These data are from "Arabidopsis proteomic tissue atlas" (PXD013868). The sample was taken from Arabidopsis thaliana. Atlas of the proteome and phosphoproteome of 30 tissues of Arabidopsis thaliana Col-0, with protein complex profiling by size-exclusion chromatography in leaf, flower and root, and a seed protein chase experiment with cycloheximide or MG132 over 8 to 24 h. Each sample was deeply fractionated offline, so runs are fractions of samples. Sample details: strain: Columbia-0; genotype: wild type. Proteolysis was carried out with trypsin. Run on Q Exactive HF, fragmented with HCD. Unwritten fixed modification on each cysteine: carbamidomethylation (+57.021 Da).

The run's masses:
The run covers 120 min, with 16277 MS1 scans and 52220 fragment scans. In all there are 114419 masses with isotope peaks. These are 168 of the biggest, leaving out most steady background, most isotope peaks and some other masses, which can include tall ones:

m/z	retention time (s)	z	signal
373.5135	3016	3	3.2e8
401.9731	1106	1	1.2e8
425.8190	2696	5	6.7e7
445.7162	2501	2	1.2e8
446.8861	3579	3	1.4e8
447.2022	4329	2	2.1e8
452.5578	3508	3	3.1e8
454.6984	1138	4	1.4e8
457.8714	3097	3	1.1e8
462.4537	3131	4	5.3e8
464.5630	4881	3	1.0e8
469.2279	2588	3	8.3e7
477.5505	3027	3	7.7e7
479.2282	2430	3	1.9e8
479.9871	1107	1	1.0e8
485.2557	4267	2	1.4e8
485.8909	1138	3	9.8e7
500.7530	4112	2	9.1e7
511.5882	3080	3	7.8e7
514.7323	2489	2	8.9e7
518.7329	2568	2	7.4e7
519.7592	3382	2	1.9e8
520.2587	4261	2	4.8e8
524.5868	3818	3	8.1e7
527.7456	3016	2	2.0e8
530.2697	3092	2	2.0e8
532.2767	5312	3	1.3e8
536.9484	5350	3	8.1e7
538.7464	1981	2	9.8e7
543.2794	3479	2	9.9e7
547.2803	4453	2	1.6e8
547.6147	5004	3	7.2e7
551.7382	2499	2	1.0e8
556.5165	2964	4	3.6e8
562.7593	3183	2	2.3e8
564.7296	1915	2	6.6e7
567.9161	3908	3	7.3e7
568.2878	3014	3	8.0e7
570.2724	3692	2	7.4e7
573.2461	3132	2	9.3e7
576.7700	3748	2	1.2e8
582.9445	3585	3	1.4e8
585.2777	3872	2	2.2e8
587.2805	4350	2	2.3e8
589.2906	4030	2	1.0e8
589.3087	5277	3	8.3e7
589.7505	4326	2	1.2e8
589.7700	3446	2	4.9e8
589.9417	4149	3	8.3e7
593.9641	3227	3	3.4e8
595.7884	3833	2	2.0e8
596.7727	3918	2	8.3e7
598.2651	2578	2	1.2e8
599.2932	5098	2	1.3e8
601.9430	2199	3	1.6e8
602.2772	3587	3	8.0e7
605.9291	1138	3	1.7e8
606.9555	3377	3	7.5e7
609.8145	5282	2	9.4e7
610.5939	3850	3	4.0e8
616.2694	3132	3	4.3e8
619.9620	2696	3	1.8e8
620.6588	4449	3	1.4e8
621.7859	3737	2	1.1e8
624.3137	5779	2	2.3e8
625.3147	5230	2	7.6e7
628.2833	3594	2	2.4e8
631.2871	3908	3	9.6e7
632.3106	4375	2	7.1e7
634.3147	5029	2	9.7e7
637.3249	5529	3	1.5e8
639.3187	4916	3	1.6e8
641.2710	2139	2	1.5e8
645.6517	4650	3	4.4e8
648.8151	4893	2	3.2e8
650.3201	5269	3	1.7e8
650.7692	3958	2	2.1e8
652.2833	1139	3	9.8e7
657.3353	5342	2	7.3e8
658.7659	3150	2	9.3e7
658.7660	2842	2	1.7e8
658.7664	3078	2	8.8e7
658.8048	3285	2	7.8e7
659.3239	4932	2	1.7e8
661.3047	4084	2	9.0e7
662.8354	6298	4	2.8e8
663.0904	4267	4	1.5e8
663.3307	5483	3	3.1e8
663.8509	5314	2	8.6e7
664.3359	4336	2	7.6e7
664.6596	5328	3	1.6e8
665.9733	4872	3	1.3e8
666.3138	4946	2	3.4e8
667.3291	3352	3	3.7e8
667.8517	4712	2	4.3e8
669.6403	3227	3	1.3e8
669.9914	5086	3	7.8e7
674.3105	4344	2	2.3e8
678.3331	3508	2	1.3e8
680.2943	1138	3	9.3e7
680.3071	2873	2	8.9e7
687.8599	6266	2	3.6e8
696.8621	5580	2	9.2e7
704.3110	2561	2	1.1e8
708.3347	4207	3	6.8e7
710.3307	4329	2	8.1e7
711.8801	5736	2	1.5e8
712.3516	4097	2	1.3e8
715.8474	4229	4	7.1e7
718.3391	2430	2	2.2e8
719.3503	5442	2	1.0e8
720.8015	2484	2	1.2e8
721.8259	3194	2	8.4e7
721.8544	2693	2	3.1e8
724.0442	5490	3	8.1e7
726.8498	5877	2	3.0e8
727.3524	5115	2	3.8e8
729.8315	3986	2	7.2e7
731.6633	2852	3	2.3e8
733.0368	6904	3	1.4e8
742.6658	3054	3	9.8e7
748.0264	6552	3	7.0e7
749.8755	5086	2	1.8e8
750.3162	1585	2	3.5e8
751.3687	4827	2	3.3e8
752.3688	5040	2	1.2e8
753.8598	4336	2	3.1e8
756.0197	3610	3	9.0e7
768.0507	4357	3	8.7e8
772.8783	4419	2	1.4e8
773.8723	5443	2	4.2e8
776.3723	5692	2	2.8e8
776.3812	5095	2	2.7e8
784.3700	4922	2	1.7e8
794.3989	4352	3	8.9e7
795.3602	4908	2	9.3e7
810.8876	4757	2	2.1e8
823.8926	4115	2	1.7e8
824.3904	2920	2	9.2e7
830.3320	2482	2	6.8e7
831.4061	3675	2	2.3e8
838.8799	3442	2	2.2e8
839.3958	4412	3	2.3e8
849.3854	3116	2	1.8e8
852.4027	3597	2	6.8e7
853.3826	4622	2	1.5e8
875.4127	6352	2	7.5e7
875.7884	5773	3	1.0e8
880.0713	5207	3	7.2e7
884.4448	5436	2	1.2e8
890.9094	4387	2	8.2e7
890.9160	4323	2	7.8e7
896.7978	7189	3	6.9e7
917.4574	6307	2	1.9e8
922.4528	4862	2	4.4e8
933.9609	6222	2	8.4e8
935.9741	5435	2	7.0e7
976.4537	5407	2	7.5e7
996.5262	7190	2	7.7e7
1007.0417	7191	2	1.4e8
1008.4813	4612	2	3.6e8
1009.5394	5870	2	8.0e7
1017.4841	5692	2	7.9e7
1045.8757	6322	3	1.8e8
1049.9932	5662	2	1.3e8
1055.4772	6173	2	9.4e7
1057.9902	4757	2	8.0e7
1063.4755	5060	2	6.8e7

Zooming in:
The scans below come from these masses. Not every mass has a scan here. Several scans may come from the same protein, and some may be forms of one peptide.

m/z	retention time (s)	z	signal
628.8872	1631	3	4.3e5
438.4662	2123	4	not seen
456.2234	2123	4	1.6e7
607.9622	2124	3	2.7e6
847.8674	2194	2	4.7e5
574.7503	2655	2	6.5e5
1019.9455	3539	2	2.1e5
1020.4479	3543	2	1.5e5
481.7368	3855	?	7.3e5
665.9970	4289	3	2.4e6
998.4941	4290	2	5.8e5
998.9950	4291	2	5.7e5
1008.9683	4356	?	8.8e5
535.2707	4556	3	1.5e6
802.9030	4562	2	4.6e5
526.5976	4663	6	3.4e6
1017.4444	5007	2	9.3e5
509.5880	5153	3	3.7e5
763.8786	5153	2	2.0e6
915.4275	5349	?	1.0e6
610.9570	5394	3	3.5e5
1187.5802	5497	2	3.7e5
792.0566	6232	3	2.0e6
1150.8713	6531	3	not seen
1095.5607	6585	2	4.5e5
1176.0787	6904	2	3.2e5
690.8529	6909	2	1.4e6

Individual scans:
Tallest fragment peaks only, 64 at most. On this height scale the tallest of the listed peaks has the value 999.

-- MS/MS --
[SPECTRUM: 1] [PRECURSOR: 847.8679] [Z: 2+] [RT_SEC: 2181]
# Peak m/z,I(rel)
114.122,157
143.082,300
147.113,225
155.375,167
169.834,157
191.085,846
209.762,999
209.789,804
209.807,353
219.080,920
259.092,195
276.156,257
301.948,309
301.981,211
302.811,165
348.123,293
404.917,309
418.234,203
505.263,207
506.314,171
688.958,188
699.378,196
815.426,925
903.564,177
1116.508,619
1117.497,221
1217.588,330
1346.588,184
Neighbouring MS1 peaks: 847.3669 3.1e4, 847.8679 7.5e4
What each peak is: internal AA = 143.082, y_1 = 147.113, a_2 = 191.085, b_2 = 219.080, internal EE = 259.092, y_2 = 276.156, b_3 = 348.123, y_4 = 418.234, y_5 = 505.263, y_8 = 815.426, y_11 = 1116.508
ID: SMEETGDEPVNSAAEK isolated at M+1 (prob. 99%)

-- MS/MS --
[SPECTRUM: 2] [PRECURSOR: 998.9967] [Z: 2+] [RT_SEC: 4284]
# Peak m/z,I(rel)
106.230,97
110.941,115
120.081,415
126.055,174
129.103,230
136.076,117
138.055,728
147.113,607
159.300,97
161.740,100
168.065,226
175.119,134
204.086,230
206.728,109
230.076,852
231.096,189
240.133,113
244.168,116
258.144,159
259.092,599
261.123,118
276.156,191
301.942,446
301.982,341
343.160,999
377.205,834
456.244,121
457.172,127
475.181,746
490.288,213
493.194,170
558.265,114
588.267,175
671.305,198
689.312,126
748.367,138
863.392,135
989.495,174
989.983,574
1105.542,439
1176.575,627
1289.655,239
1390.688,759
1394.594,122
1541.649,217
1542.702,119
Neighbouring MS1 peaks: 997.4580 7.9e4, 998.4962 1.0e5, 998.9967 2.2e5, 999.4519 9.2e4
What each peak is: F immonium = 120.081, y_1-H2O = 129.103, y_1 = 147.113, a_2 = 231.096, y_2-H2O = 258.144, b_2 = 259.092, y_2 = 276.156, y_3 = 377.205, b_4-H2O = 475.181, y_4 = 490.288, b_4 = 493.194, b_5-H2O = 588.267, b_6-H2O = 689.312, y_6 = 748.367, y_7 = 863.392, p-H2O++ = 989.495, p-NH3++ = 989.983, y_9 = 1105.542, y_10 = 1176.575, y_11 = 1289.655, y_12 = 1390.688
ID: EEFSITLANKDEEITEK isolated at M+1 (prob. 99%)

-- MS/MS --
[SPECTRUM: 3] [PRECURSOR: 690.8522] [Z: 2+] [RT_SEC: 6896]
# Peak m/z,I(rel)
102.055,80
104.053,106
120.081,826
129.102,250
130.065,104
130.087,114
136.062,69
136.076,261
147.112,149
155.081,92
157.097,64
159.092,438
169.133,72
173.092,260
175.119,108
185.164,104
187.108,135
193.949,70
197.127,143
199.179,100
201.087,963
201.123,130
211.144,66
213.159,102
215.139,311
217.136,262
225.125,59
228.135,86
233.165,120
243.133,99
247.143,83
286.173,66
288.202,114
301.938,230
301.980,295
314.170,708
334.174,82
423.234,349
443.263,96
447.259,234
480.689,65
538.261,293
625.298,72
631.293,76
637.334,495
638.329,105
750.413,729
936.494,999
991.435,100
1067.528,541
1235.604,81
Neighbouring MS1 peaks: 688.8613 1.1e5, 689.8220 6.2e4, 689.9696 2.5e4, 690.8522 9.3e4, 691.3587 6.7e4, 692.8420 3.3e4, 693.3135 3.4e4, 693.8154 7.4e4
What each peak is: E immonium = 102.055, M immonium = 104.053, F immonium = 120.081, W immonium = 159.092, a_2 = 173.092, y_1 = 175.119, internal LV-CO = 185.164, b_2 = 201.087, internal LV = 213.159, internal EI-CO = 215.139, internal EI-H2O = 225.125, internal EI = 243.133, a_3 = 286.173, b_3 = 314.170, y_3 = 423.234, y_4 = 538.261, b_5 = 631.293, y_5 = 637.334, y_6 = 750.413, y_7 = 936.494, y_8 = 1067.528
ID: AEIMWLVDTFR (prob. 99%)

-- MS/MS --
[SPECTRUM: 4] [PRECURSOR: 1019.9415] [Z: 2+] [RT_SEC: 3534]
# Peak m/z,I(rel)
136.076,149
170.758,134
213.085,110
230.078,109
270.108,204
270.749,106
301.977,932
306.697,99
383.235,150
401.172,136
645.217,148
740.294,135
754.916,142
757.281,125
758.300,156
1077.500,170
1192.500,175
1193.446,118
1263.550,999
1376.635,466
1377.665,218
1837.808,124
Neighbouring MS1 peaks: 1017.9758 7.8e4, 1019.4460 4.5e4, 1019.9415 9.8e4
What each peak is: Y immonium = 136.076, internal PD = 213.085, b_2 = 230.078, internal DGP = 270.108, y_3 = 383.235, b_6-NH3 = 645.217, b_7-NH3 = 758.300, y_10 = 1077.500, y_11 = 1192.500, y_12 = 1263.550, y_13 = 1376.635
ID: NDGPDYIADNDSSGSFHVK isolated at M+1 (prob. 85%)

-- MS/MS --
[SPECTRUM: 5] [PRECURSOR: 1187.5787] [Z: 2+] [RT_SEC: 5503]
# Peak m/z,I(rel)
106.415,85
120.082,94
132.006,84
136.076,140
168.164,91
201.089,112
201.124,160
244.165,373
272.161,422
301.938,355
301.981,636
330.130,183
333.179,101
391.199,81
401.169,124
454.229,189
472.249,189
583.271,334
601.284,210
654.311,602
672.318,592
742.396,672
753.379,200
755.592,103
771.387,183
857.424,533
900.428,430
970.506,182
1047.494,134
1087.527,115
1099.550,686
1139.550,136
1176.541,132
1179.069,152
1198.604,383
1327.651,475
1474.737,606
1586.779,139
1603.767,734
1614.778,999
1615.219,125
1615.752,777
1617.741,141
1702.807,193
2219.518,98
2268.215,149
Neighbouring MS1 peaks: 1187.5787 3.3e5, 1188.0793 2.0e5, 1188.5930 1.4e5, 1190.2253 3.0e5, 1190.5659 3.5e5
What each peak is: F immonium = 120.082, internal AE = 201.089, b_2 = 201.124, y_2 = 244.165, b_3 = 272.161, internal AEE = 330.130, internal AAEE = 401.169, b_5-H2O = 454.229, b_6-H2O = 583.271, b_6 = 601.284, b_7-H2O = 654.311, b_7 = 672.318, y_6 = 742.396, b_8-H2O = 753.379, b_8 = 771.387, y_7 = 857.424, b_9 = 900.428, y_8 = 970.506, b_10 = 1047.494, y_19++ = 1087.527, y_9 = 1099.550, b_11 = 1176.541, p-NH3++ = 1179.069, y_10 = 1198.604, y_11 = 1327.651, y_12 = 1474.737, y_13 = 1603.767, b_15-H2O = 1614.778
ID: SLAAEEAVEFEVEIDNNNRPK (prob. 99%)

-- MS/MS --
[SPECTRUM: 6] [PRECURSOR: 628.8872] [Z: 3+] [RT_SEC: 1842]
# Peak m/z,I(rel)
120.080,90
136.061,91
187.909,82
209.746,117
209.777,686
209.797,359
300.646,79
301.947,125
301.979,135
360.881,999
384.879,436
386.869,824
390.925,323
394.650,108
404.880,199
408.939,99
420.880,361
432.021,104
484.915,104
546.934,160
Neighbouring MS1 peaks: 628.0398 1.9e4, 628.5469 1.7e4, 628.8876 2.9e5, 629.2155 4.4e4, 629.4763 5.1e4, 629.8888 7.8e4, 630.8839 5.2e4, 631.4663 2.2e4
What each peak is: no ion series assigned
ID: no peptide assigned

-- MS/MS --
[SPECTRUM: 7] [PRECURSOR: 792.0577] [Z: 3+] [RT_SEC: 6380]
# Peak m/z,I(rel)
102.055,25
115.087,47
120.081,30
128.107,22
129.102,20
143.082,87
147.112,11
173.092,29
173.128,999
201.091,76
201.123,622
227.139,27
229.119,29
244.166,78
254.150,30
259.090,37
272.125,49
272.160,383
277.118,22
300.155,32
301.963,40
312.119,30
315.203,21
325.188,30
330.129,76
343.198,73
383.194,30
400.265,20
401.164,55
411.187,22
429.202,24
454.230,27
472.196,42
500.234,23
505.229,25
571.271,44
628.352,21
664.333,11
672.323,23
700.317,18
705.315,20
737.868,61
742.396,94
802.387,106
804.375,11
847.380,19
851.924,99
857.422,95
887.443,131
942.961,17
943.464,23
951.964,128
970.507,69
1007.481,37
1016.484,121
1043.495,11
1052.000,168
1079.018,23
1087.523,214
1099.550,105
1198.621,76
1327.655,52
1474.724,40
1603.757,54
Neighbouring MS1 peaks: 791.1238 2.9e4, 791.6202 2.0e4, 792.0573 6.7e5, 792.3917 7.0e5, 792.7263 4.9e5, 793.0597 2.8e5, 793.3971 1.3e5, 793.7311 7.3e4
The same neutral mass as scan 5, at another charge, but 15 min later. Shared peaks include scan 5's y_7, y_8, y_9, y_10, y_11, y_12, y_13 and y_19++.
What each peak is: E immonium = 102.055, internal AA-CO = 115.087, F immonium = 120.081, y_1-H2O = 129.102, internal AA = 143.082, y_1 = 147.112, a_2 = 173.128, b_2 = 201.123, y_2-NH3 = 227.139, internal VE = 229.119, y_2 = 244.166, b_3-H2O = 254.150, internal EE = 259.090, internal AAE = 272.125, b_3 = 272.160, internal EF = 277.118, internal EAV = 300.155, internal AEE-H2O = 312.119, a_4 = 315.203, b_4-H2O = 325.188, internal AEE = 330.129, b_4 = 343.198, y_3 = 400.265, internal AAEE = 401.164, b_5-H2O = 454.230, internal VEFE = 505.229, y_5 = 628.352, y_11++ = 664.333, b_7 = 672.323, y_12++ = 737.868, y_6 = 742.396, y_13++ = 802.387, y_14++ = 851.924, y_7 = 857.422, y_15++ = 887.443, y_16-H2O++ = 942.961, y_16-H2O++ isotope = 943.464, y_16++ = 951.964, y_8 = 970.507, y_17-H2O++ = 1007.481, y_17++ = 1016.484, y_18-NH3++ = 1043.495, y_18++ = 1052.000, y_19-NH3++ = 1079.018, y_19++ = 1087.523, y_9 = 1099.550, y_10 = 1198.621, y_11 = 1327.655, y_12 = 1474.724, y_13 = 1603.757
ID: SLAAEEAVEFEVEIDNNNRPK (prob. 99%)

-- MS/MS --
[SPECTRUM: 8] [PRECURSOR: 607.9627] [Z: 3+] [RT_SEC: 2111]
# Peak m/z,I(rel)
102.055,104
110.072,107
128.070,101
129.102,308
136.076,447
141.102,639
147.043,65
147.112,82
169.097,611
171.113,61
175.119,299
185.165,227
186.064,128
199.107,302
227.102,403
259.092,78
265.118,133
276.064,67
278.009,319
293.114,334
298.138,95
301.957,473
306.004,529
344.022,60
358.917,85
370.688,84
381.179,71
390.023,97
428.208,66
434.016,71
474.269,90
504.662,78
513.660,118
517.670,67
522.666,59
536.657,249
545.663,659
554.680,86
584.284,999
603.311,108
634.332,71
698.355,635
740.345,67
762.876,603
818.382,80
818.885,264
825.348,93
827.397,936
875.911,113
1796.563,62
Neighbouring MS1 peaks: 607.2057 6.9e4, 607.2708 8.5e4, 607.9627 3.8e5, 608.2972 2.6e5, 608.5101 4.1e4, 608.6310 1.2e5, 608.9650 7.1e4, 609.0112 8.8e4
What each peak is: E immonium = 102.055, H immonium = 110.072, a_2 = 141.102, b_2 = 169.097, y_1 = 175.119, b_3 = 298.138, y_6++ = 370.688, y_4 = 474.269, y_15+++ = 584.284, y_5 = 603.311, y_10++ = 634.332, y_12++ = 698.355, y_13++ = 762.876, y_14-H2O++ = 818.382, y_14-NH3++ = 818.885, y_14++ = 827.397
ID: APEEGALREEHEEAVR (prob. 99%)

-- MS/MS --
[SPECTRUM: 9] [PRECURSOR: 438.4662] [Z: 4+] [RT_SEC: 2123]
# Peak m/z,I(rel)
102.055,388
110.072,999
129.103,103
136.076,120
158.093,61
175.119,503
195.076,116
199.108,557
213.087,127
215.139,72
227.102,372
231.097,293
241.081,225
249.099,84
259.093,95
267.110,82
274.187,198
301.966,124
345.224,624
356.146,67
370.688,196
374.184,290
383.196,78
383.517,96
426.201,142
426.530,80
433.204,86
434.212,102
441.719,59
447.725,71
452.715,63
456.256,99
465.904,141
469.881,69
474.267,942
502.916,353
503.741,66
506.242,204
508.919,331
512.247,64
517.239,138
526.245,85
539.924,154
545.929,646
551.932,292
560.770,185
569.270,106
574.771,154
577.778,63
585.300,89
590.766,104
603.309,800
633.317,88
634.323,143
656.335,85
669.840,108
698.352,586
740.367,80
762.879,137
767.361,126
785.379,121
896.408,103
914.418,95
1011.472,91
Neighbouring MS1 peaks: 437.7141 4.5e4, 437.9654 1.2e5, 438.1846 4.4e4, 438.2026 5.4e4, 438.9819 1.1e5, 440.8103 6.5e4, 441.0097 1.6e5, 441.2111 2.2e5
Relative to scan 8, the neutral mass is about 71.03 Da lighter. Shared peaks include scan 8's y_1, y_4, y_5, y_6++, y_10++, y_12++ and y_13++. Moved by the same mass: that scan's b_3 to 227.102 (b_2 here).
What each peak is: E immonium = 102.055, H immonium = 110.072, y_1-NH3 = 158.093, y_1 = 175.119, a_2 = 199.108, b_2 = 227.102, internal EE-CO = 231.097, internal EE-H2O = 241.081, internal EH-H2O = 249.099, internal EE = 259.093, internal EH = 267.110, y_2 = 274.187, y_3 = 345.224, b_3 = 356.146, y_6++ = 370.688, b_10+++ = 383.517, y_7-H2O++ = 426.201, b_11+++ = 426.530, b_8-NH3++ = 433.204, p-NH3++++ = 434.212, b_8++ = 441.719, y_4-H2O = 456.256, y_12+++ = 465.904, y_4 = 474.267, b_9++ = 506.242, y_13+++ = 508.919, b_14+++ = 526.245, y_14+++ = 551.932, y_9-NH3++ = 569.270, b_10++ = 574.771, y_9++ = 577.778, y_5-H2O = 585.300, y_5 = 603.309, y_10++ = 634.323, y_11++ = 669.840, y_12++ = 698.352, y_6 = 740.367, y_13++ = 762.879, b_9 = 1011.472
ID: PEEGALREEHEEAVR (prob. 99%)

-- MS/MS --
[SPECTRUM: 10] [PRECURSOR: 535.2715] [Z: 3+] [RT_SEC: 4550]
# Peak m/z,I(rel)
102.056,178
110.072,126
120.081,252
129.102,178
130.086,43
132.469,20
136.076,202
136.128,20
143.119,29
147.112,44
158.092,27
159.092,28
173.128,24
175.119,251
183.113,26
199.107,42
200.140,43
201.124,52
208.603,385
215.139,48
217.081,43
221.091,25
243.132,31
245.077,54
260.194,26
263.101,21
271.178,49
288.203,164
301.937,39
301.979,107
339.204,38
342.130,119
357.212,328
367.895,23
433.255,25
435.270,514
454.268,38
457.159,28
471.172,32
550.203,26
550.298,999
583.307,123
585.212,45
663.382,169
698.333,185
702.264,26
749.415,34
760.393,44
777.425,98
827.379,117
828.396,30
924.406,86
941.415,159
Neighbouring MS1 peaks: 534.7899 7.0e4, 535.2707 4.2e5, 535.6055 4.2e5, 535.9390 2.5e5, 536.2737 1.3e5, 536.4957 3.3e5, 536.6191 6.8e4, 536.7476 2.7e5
What each peak is: E immonium = 102.056, F immonium = 120.081, y_1-NH3 = 158.092, y_1 = 175.119, internal ED-CO = 217.081, internal ED = 245.077, internal DF = 263.101, y_2-NH3 = 271.178, y_2 = 288.203, b_3-H2O = 339.204, internal DPE = 342.130, b_3 = 357.212, y_3 = 435.270, b_4 = 454.268, internal DPED = 457.159, internal PEDE = 471.172, y_4 = 550.298, b_5 = 583.307, internal PEDEN = 585.212, y_5 = 663.382, b_6 = 698.333, y_6-NH3 = 760.393, y_6 = 777.425, b_7 = 827.379, b_8 = 941.415
ID: KLDPEDENIDFLR (prob. 99%)

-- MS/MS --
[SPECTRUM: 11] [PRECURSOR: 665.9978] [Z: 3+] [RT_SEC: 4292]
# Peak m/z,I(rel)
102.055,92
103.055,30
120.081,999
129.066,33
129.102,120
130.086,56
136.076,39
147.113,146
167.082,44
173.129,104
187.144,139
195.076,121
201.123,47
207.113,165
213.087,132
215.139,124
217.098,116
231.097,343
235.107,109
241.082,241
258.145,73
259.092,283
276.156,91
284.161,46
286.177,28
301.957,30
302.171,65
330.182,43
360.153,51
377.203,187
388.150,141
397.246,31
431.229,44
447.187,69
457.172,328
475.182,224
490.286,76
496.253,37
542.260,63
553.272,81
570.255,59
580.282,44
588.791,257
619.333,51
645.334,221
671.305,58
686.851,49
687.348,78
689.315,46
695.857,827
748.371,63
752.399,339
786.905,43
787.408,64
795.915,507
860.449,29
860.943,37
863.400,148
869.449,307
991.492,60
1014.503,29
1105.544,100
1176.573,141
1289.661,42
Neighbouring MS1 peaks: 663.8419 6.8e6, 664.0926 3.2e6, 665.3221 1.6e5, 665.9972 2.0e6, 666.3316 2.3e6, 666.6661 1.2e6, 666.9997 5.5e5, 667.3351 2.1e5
What each peak is: a_1 = 102.055, F immonium = 120.081, y_1-H2O = 129.102, y_1-NH3 = 130.086, y_1 = 147.113, internal SI-CO = 173.129, internal IT-CO = 187.144, internal SI = 201.123, internal FS-CO = 207.113, internal IT = 215.139, internal FS-H2O = 217.098, a_2 = 231.097, internal FS = 235.107, b_2-H2O = 241.082, y_2-H2O = 258.145, b_2 = 259.092, y_2 = 276.156, internal SIT-H2O = 284.161, internal TLA = 286.177, internal SIT = 302.171, y_3 = 377.203, b_3-H2O = 388.150, b_4-H2O = 475.182, y_4 = 490.286, y_8++ = 496.253, y_9++ = 553.272, y_10-NH3++ = 580.282, y_10++ = 588.791, y_5 = 619.333, y_11++ = 645.334, y_12-H2O++ = 686.851, y_12-NH3++ = 687.348, b_6-H2O = 689.315, y_12++ = 695.857, y_6 = 748.371, y_13++ = 752.399, y_14-H2O++ = 786.905, y_14-NH3++ = 787.408, y_14++ = 795.915, y_15-H2O++ = 860.449, y_15-NH3++ = 860.943, y_7 = 863.400, y_15++ = 869.449, y_8 = 991.492, y_9 = 1105.544, y_10 = 1176.573, y_11 = 1289.661
ID: EEFSITLANKDEEITEK (prob. 99%)

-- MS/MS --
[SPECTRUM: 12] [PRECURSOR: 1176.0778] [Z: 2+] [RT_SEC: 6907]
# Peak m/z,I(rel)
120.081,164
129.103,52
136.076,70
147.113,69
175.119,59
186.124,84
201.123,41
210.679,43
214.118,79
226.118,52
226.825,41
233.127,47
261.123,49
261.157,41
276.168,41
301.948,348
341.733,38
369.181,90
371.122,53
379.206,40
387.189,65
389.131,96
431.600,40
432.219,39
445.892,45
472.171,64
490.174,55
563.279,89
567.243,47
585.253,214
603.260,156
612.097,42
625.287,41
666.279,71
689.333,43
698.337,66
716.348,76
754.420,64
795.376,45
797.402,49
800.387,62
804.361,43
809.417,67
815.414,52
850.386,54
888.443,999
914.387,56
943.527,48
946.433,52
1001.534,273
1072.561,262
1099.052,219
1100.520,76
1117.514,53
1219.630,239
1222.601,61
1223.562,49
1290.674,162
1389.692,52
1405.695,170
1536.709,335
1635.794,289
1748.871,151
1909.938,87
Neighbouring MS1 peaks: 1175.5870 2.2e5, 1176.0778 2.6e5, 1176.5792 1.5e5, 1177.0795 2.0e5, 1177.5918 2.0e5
What each peak is: F immonium = 120.081, y_1 = 175.119, y_2 = 276.168, b_4-H2O = 371.122, internal GDTI = 387.189, b_4 = 389.131, b_5-H2O = 472.171, b_5 = 490.174, y_5 = 563.279, b_6-H2O = 585.253, b_6 = 603.260, b_7-H2O = 698.337, b_7 = 716.348, b_8-H2O = 797.402, b_8 = 815.414, y_8 = 888.443, y_9 = 1001.534, y_10 = 1072.561, y_11 = 1219.630, y_12 = 1290.674, y_13 = 1405.695, y_15 = 1635.794, y_16 = 1748.871
ID: TDGDTIIVMDAFALPVEGTETR (prob. 99%)

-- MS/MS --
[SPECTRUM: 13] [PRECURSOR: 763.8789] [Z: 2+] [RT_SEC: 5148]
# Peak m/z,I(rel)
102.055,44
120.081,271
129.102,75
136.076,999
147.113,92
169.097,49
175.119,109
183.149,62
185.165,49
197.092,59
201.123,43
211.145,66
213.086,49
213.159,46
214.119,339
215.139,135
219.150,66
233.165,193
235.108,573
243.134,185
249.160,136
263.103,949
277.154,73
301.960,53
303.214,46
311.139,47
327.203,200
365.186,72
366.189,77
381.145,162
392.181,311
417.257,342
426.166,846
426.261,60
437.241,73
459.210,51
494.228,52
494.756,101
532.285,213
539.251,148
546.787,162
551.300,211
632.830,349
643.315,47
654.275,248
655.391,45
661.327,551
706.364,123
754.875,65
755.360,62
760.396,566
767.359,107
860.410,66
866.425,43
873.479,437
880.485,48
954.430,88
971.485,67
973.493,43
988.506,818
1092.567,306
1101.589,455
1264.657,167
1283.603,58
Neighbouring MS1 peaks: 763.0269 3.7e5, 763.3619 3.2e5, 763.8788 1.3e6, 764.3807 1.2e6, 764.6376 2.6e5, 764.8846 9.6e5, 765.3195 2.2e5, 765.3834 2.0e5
What each peak is: E immonium = 102.055, F immonium = 120.081, y_1-H2O = 129.102, Y immonium = 136.076, y_1 = 147.113, internal LV-CO = 185.165, internal LV = 213.159, a_2 = 235.108, internal YL-CO = 249.160, b_2 = 263.103, internal YL = 277.154, y_2 = 303.214, internal FY = 311.139, internal YLD = 392.181, y_3 = 417.257, b_3 = 426.166, y_7++ = 437.241, y_8++ = 494.756, y_4 = 532.285, b_4 = 539.251, y_9++ = 551.300, y_10++ = 632.830, y_5-H2O = 643.315, b_5 = 654.275, y_5 = 661.327, y_11++ = 706.364, p-H2O++ = 754.875, p-NH3++ = 755.360, y_6 = 760.396, b_6 = 767.359, b_7 = 866.425, y_7 = 873.479, y_8-NH3 = 971.485, y_8 = 988.506, y_9 = 1101.589, y_10 = 1264.657
ID: DFYLDLVEDNRK (prob. 99%)
Probable second peptide in the scan: IETDLSEMIEAM[Oxidation]K (2+), giving b_2 = 243.134, y_3 = 365.186, b_4 = 459.210, y_4 = 494.228, y_8 = 954.430

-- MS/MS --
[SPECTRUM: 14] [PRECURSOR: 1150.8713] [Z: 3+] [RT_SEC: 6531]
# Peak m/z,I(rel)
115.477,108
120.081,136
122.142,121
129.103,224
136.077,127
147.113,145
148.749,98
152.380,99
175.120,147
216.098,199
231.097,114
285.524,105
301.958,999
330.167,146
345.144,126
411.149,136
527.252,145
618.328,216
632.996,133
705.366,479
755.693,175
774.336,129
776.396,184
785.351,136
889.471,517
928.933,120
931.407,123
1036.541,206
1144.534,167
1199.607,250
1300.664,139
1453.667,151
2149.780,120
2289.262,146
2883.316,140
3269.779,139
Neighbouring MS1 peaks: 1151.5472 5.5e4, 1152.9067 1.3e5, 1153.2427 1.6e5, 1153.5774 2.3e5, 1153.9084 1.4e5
What each peak is: F immonium = 120.081, y_1-H2O = 129.103, Y immonium = 136.077, y_1 = 147.113, b_2 = 216.098, internal ET = 231.097, internal ETV = 330.167, b_3 = 345.144, b_5-H2O = 527.252, y_5 = 618.328, y_6 = 705.366, y_7 = 776.396, y_8 = 889.471, y_9 = 1036.541, p-H2O+++ = 1144.534, y_10 = 1199.607
ID: QSETVSSAEEDALKWNTDCVYFLASPLTCK isolated at M+1 (prob. 60%); or QSETVSSAEEDALKWN[Deamidated]TDCVYFLASPLTCK (prob. 30%)
Either deamidation, or the instrument picked a heavier isotope.

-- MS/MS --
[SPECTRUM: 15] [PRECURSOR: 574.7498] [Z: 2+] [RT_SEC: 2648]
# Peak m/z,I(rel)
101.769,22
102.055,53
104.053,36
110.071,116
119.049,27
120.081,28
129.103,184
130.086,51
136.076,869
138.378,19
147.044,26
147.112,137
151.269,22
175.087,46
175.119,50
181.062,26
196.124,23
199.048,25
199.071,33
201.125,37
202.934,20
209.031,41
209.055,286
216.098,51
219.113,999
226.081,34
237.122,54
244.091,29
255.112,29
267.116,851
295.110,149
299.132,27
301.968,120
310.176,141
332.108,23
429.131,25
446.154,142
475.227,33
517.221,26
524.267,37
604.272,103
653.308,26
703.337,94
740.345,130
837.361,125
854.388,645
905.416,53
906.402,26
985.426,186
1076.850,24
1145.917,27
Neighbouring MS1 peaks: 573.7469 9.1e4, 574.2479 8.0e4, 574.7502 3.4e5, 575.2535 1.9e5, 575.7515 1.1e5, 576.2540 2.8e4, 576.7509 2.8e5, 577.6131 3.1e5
What each peak is: E immonium = 102.055, M immonium = 104.053, y_1-H2O = 129.103, y_1-NH3 = 130.086, Y immonium = 136.076, y_1 = 147.112, a_2 = 267.116, b_2 = 295.110, y_2 = 310.176, internal SED = 332.108, internal NSED = 446.154, y_4 = 524.267, y_5 = 653.308, y_6 = 740.345, y_7-NH3 = 837.361, y_7 = 854.388, y_8 = 985.426
ID: YMNSEDVYK (prob. 99%)

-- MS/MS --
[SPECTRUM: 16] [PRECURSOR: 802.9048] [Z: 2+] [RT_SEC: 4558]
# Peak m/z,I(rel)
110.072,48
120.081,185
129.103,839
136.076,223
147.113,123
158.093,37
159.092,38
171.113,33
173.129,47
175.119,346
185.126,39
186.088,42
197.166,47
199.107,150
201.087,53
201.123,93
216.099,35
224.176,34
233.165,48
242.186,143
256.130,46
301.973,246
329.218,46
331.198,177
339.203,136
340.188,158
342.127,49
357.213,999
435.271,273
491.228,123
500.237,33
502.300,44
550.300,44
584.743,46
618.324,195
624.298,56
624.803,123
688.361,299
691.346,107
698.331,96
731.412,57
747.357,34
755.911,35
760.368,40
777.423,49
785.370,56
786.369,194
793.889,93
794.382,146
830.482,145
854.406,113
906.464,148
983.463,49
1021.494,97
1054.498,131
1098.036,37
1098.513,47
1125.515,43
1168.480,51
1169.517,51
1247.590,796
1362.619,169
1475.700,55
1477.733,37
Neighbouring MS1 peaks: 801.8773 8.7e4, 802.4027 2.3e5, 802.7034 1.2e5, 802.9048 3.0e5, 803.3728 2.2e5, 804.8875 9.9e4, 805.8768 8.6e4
What each peak is: F immonium = 120.081, y_1-NH3 = 158.093, y_1 = 175.119, b_2-H2O = 224.176, b_2 = 242.186, a_3 = 329.218, b_3-H2O = 339.203, b_3-NH3 = 340.188, internal DPE = 342.127, b_3 = 357.213, y_3 = 435.271, y_4 = 550.300, y_10++ = 624.298, y_10++ isotope = 624.803, b_6 = 698.331, y_6 = 777.423, p-NH3++ = 793.889, y_7 = 906.464, y_8 = 1021.494, b_9 = 1054.498, b_10 = 1169.517, y_10 = 1247.590, y_11 = 1362.619, y_12 = 1475.700
ID: KLDPEDENIDFLR isolated at M+1 (prob. 99%)

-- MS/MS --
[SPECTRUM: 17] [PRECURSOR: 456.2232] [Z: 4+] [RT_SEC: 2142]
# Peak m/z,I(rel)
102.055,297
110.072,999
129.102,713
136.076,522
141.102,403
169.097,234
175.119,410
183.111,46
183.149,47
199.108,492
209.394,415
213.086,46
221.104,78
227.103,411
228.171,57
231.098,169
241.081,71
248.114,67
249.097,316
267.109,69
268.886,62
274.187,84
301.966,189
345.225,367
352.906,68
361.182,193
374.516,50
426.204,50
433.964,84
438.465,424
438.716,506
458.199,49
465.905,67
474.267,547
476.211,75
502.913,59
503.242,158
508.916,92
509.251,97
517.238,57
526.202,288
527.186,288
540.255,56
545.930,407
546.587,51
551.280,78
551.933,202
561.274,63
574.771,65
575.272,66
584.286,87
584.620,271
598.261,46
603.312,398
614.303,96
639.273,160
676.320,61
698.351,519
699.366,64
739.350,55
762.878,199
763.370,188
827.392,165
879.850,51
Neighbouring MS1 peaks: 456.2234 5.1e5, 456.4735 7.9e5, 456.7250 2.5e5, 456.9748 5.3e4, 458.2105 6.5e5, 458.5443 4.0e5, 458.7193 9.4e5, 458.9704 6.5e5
Same neutral mass as scan 8, at another charge. Shared peaks include scan 8's b_2, y_1, y_4, y_5, y_12++, y_13++, y_14++ and y_15+++.
What each peak is: E immonium = 102.055, H immonium = 110.072, a_2 = 141.102, b_2 = 169.097, y_1 = 175.119, y_2 = 274.187, y_3 = 345.225, y_7-H2O++ = 426.204, y_15++++ = 438.465, y_15++++ isotope = 438.716, y_12+++ = 465.905, y_4 = 474.267, y_13+++ = 508.916, y_13+++ isotope = 509.251, y_14+++ = 551.933, y_15+++ = 584.286, y_5 = 603.312, y_12++ = 698.351, y_13++ = 762.878, y_14++ = 827.392
ID: APEEGALREEHEEAVR (prob. 99%)

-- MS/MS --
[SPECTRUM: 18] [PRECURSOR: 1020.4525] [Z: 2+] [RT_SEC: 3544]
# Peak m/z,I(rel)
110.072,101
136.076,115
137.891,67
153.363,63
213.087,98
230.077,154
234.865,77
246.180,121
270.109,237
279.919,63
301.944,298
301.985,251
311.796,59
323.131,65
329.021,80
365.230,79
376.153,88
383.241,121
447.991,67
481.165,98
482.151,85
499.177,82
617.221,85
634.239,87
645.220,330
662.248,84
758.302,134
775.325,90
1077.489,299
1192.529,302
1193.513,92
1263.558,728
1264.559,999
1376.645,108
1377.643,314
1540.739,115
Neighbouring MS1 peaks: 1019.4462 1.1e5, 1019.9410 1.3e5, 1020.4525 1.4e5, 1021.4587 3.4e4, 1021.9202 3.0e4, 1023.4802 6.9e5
What each peak is: H immonium = 110.072, Y immonium = 136.076, internal PD = 213.087, b_2 = 230.077, y_2 = 246.180, internal DGP = 270.109, y_3-H2O = 365.230, y_3 = 383.241, b_5-H2O = 481.165, b_5-NH3 = 482.151, b_5 = 499.177, b_6-NH3 = 645.220, b_6 = 662.248, b_7-NH3 = 758.302, b_7 = 775.325, y_10 = 1077.489, y_11 = 1192.529, y_12 = 1263.558, y_12 isotope = 1264.559, y_13 = 1376.645, y_13 isotope = 1377.643
ID: NDGPDYIADNDSSGSFHVK isolated at M+2 (prob. 90%)

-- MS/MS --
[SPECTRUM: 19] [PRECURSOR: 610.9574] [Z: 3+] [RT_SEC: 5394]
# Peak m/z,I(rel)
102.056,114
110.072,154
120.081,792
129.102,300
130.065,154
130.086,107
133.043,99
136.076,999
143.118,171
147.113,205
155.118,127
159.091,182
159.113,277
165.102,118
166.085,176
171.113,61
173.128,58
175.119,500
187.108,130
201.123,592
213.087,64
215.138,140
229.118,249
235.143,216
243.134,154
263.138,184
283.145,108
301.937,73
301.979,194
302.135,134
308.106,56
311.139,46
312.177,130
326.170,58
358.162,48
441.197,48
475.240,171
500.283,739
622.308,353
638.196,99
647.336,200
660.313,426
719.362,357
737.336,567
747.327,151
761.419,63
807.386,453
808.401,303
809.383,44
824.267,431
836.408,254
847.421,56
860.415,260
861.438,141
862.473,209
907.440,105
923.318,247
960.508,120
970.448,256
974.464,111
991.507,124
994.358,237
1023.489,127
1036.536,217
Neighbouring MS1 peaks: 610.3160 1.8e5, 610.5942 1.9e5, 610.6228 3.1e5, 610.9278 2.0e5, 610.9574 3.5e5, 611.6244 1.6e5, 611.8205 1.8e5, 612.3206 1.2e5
What each peak is: E immonium = 102.056, F immonium = 120.081, C(cam) immonium = 133.043, Y immonium = 136.076, W immonium = 159.091, y_1 = 175.119, internal PLD = 326.170, y_4 = 500.283, y_5 = 660.313, b_6 = 747.327, y_6 = 807.386, b_7 = 860.415, y_7 = 970.448, b_8 = 1023.489
ID: TKDSEWLYFCPLDR isolated at M+1 (prob. 90%)

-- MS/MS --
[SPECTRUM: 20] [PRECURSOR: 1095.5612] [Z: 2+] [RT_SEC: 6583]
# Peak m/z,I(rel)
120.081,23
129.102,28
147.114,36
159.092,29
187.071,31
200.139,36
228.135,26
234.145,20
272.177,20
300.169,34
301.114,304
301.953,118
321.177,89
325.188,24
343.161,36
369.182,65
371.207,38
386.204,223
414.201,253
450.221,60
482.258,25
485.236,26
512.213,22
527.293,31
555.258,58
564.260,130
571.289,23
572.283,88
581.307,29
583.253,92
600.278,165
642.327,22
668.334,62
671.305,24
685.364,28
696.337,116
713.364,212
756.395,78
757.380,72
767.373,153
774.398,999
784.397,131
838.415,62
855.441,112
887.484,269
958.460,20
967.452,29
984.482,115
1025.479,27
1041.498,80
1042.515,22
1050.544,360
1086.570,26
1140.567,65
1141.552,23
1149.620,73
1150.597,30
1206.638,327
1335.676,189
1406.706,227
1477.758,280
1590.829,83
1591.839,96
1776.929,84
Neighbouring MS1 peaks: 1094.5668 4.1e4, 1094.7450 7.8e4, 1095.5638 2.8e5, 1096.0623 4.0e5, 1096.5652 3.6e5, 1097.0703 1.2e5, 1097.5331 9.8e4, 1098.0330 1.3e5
What each peak is: y_1-H2O = 129.102, y_1 = 147.114, W immonium = 159.092, b_2 = 187.071, internal NI-CO = 200.139, internal NI = 228.135, y_2 = 234.145, internal IW-CO = 272.177, internal IW = 300.169, b_3 = 301.114, y_3 = 321.177, internal PLN = 325.188, internal DNI = 343.161, internal WLA = 371.207, a_4 = 386.204, b_4 = 414.201, y_4 = 450.221, y_5 = 564.260, a_5 = 572.283, b_5-NH3 = 583.253, b_5 = 600.278, y_12++ = 668.334, a_6 = 685.364, b_6-NH3 = 696.337, b_6 = 713.364, y_7-H2O = 756.395, y_7-NH3 = 757.380, b_7-NH3 = 767.373, y_7 = 774.398, b_7 = 784.397, b_8-NH3 = 838.415, b_8 = 855.441, y_8 = 887.484, b_9-NH3 = 967.452, b_9 = 984.482, b_10 = 1041.498, y_9 = 1050.544, p-H2O++ = 1086.570, b_11 = 1140.567, y_10 = 1149.620, y_11 = 1206.638, y_12 = 1335.676, y_13 = 1406.706, y_14 = 1477.758, y_15 = 1590.829, y_15 isotope = 1591.839, y_16 = 1776.929
ID: ADNIWLAAEGVYLPLNESSK (prob. 99%)

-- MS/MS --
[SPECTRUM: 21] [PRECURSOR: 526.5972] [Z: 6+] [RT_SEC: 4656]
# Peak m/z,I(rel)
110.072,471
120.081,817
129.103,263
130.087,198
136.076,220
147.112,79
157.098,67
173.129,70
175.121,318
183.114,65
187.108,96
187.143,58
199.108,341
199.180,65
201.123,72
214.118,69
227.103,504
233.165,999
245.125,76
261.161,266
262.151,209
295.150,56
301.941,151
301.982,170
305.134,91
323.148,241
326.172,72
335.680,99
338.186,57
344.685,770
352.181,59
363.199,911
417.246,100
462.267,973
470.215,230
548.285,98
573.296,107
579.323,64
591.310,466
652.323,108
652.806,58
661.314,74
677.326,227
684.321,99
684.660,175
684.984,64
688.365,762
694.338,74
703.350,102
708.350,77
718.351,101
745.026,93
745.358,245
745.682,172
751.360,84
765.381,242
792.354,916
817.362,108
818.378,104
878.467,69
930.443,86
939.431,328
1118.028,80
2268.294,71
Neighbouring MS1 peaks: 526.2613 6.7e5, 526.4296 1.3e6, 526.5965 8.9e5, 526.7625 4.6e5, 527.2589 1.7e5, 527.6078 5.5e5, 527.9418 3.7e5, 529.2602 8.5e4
What each peak is: H immonium = 110.072, F immonium = 120.081, Y immonium = 136.076, internal VT-CO = 173.129, y_1 = 175.121, internal VT-H2O = 183.114, internal TP = 199.108, internal VT = 201.123, internal PE = 227.103, y_2-NH3 = 245.125, y_2 = 262.151, a_3 = 295.150, b_3-H2O = 305.134, b_3 = 323.148, internal LPD = 326.172, y_6-H2O++ = 335.680, y_6++ = 344.685, y_3 = 363.199, y_4 = 462.267, b_4 = 470.215, y_5-H2O = 573.296, y_5 = 591.310, b_17+++ = 684.321, b_17+++ isotope = 684.660, y_6 = 688.365, b_7 = 817.362, b_8 = 930.443
ID: ANHFFAELPDKDLHHYDVTITPEVTSR isolated at M+2 (prob. 90%)

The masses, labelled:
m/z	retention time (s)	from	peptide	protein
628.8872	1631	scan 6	unassigned	-
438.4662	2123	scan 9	PEEGALREEHEEAVR	GBPL3
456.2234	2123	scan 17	APEEGALREEHEEAVR	GBPL3
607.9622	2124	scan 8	APEEGALREEHEEAVR	GBPL3
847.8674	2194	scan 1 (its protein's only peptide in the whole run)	SMEETGDEPVNSAAEK isolated at M+1	hypothetical protein (A0A7G2E1R0) (rests on one peptide)
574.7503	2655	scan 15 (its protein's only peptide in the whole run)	YMNSEDVYK	hypothetical protein (A0A7G2E1R0) (rests on one peptide)
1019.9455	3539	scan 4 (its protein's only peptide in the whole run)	NDGPDYIADNDSSGSFHVK isolated at M+1	Protein kinase domain-containing protein (A0A654EQ67) (rests on one peptide)
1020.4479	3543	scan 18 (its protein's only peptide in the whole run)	NDGPDYIADNDSSGSFHVK isolated at M+2	Protein kinase domain-containing protein (A0A654EQ67) (rests on one peptide)
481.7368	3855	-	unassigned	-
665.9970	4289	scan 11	EEFSITLANKDEEITEK	GBPL3
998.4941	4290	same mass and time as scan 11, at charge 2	EEFSITLANKDEEITEK	GBPL3
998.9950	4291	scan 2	EEFSITLANKDEEITEK isolated at M+1	GBPL3
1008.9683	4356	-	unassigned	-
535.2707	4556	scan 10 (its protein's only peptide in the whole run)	KLDPEDENIDFLR	FRS11 (rests on one peptide)
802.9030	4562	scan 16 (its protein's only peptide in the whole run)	KLDPEDENIDFLR isolated at M+1	FRS11 (rests on one peptide)
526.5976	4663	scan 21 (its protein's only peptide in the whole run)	ANHFFAELPDKDLHHYDVTITPEVTSR isolated at M+2	AGO1 (rests on one peptide)
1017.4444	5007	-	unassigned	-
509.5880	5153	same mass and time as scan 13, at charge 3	DFYLDLVEDNRK	GBPL3
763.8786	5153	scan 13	DFYLDLVEDNRK	GBPL3
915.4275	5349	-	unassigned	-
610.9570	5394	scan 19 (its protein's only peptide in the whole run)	TKDSEWLYFCPLDR isolated at M+1	NAC062 (rests on one peptide)
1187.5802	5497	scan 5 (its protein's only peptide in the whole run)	SLAAEEAVEFEVEIDNNNRPK	CSP2 (rests on one peptide)
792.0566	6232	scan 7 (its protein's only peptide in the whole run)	SLAAEEAVEFEVEIDNNNRPK	CSP2 (rests on one peptide)
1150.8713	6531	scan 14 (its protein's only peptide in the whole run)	QSETVSSAEEDALKWNTDCVYFLASPLTCK isolated at M+1 (uncertain)	At2g02160 (rests on one peptide)
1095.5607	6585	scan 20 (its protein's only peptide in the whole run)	ADNIWLAAEGVYLPLNESSK	SDF2 (rests on one peptide)
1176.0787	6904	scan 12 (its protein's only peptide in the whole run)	TDGDTIIVMDAFALPVEGTETR	CSN5B (rests on one peptide)
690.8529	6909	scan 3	AEIMWLVDTFR	AHASS1

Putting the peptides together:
- Scans 1 and 15: 2 peptides of hypothetical protein (AT9943_LOCUS4134, A0A7G2E1R0). These scans cover residues 265-273 and 452-467 of its 800 residues.
- Scans 2, 8, 9, 11, 13 and 17: 4 peptides of Guanylate-binding family protein (GBPL3, F4KG14). These scans cover residues 214-225, 374-389 and 687-703 of its 1082 residues.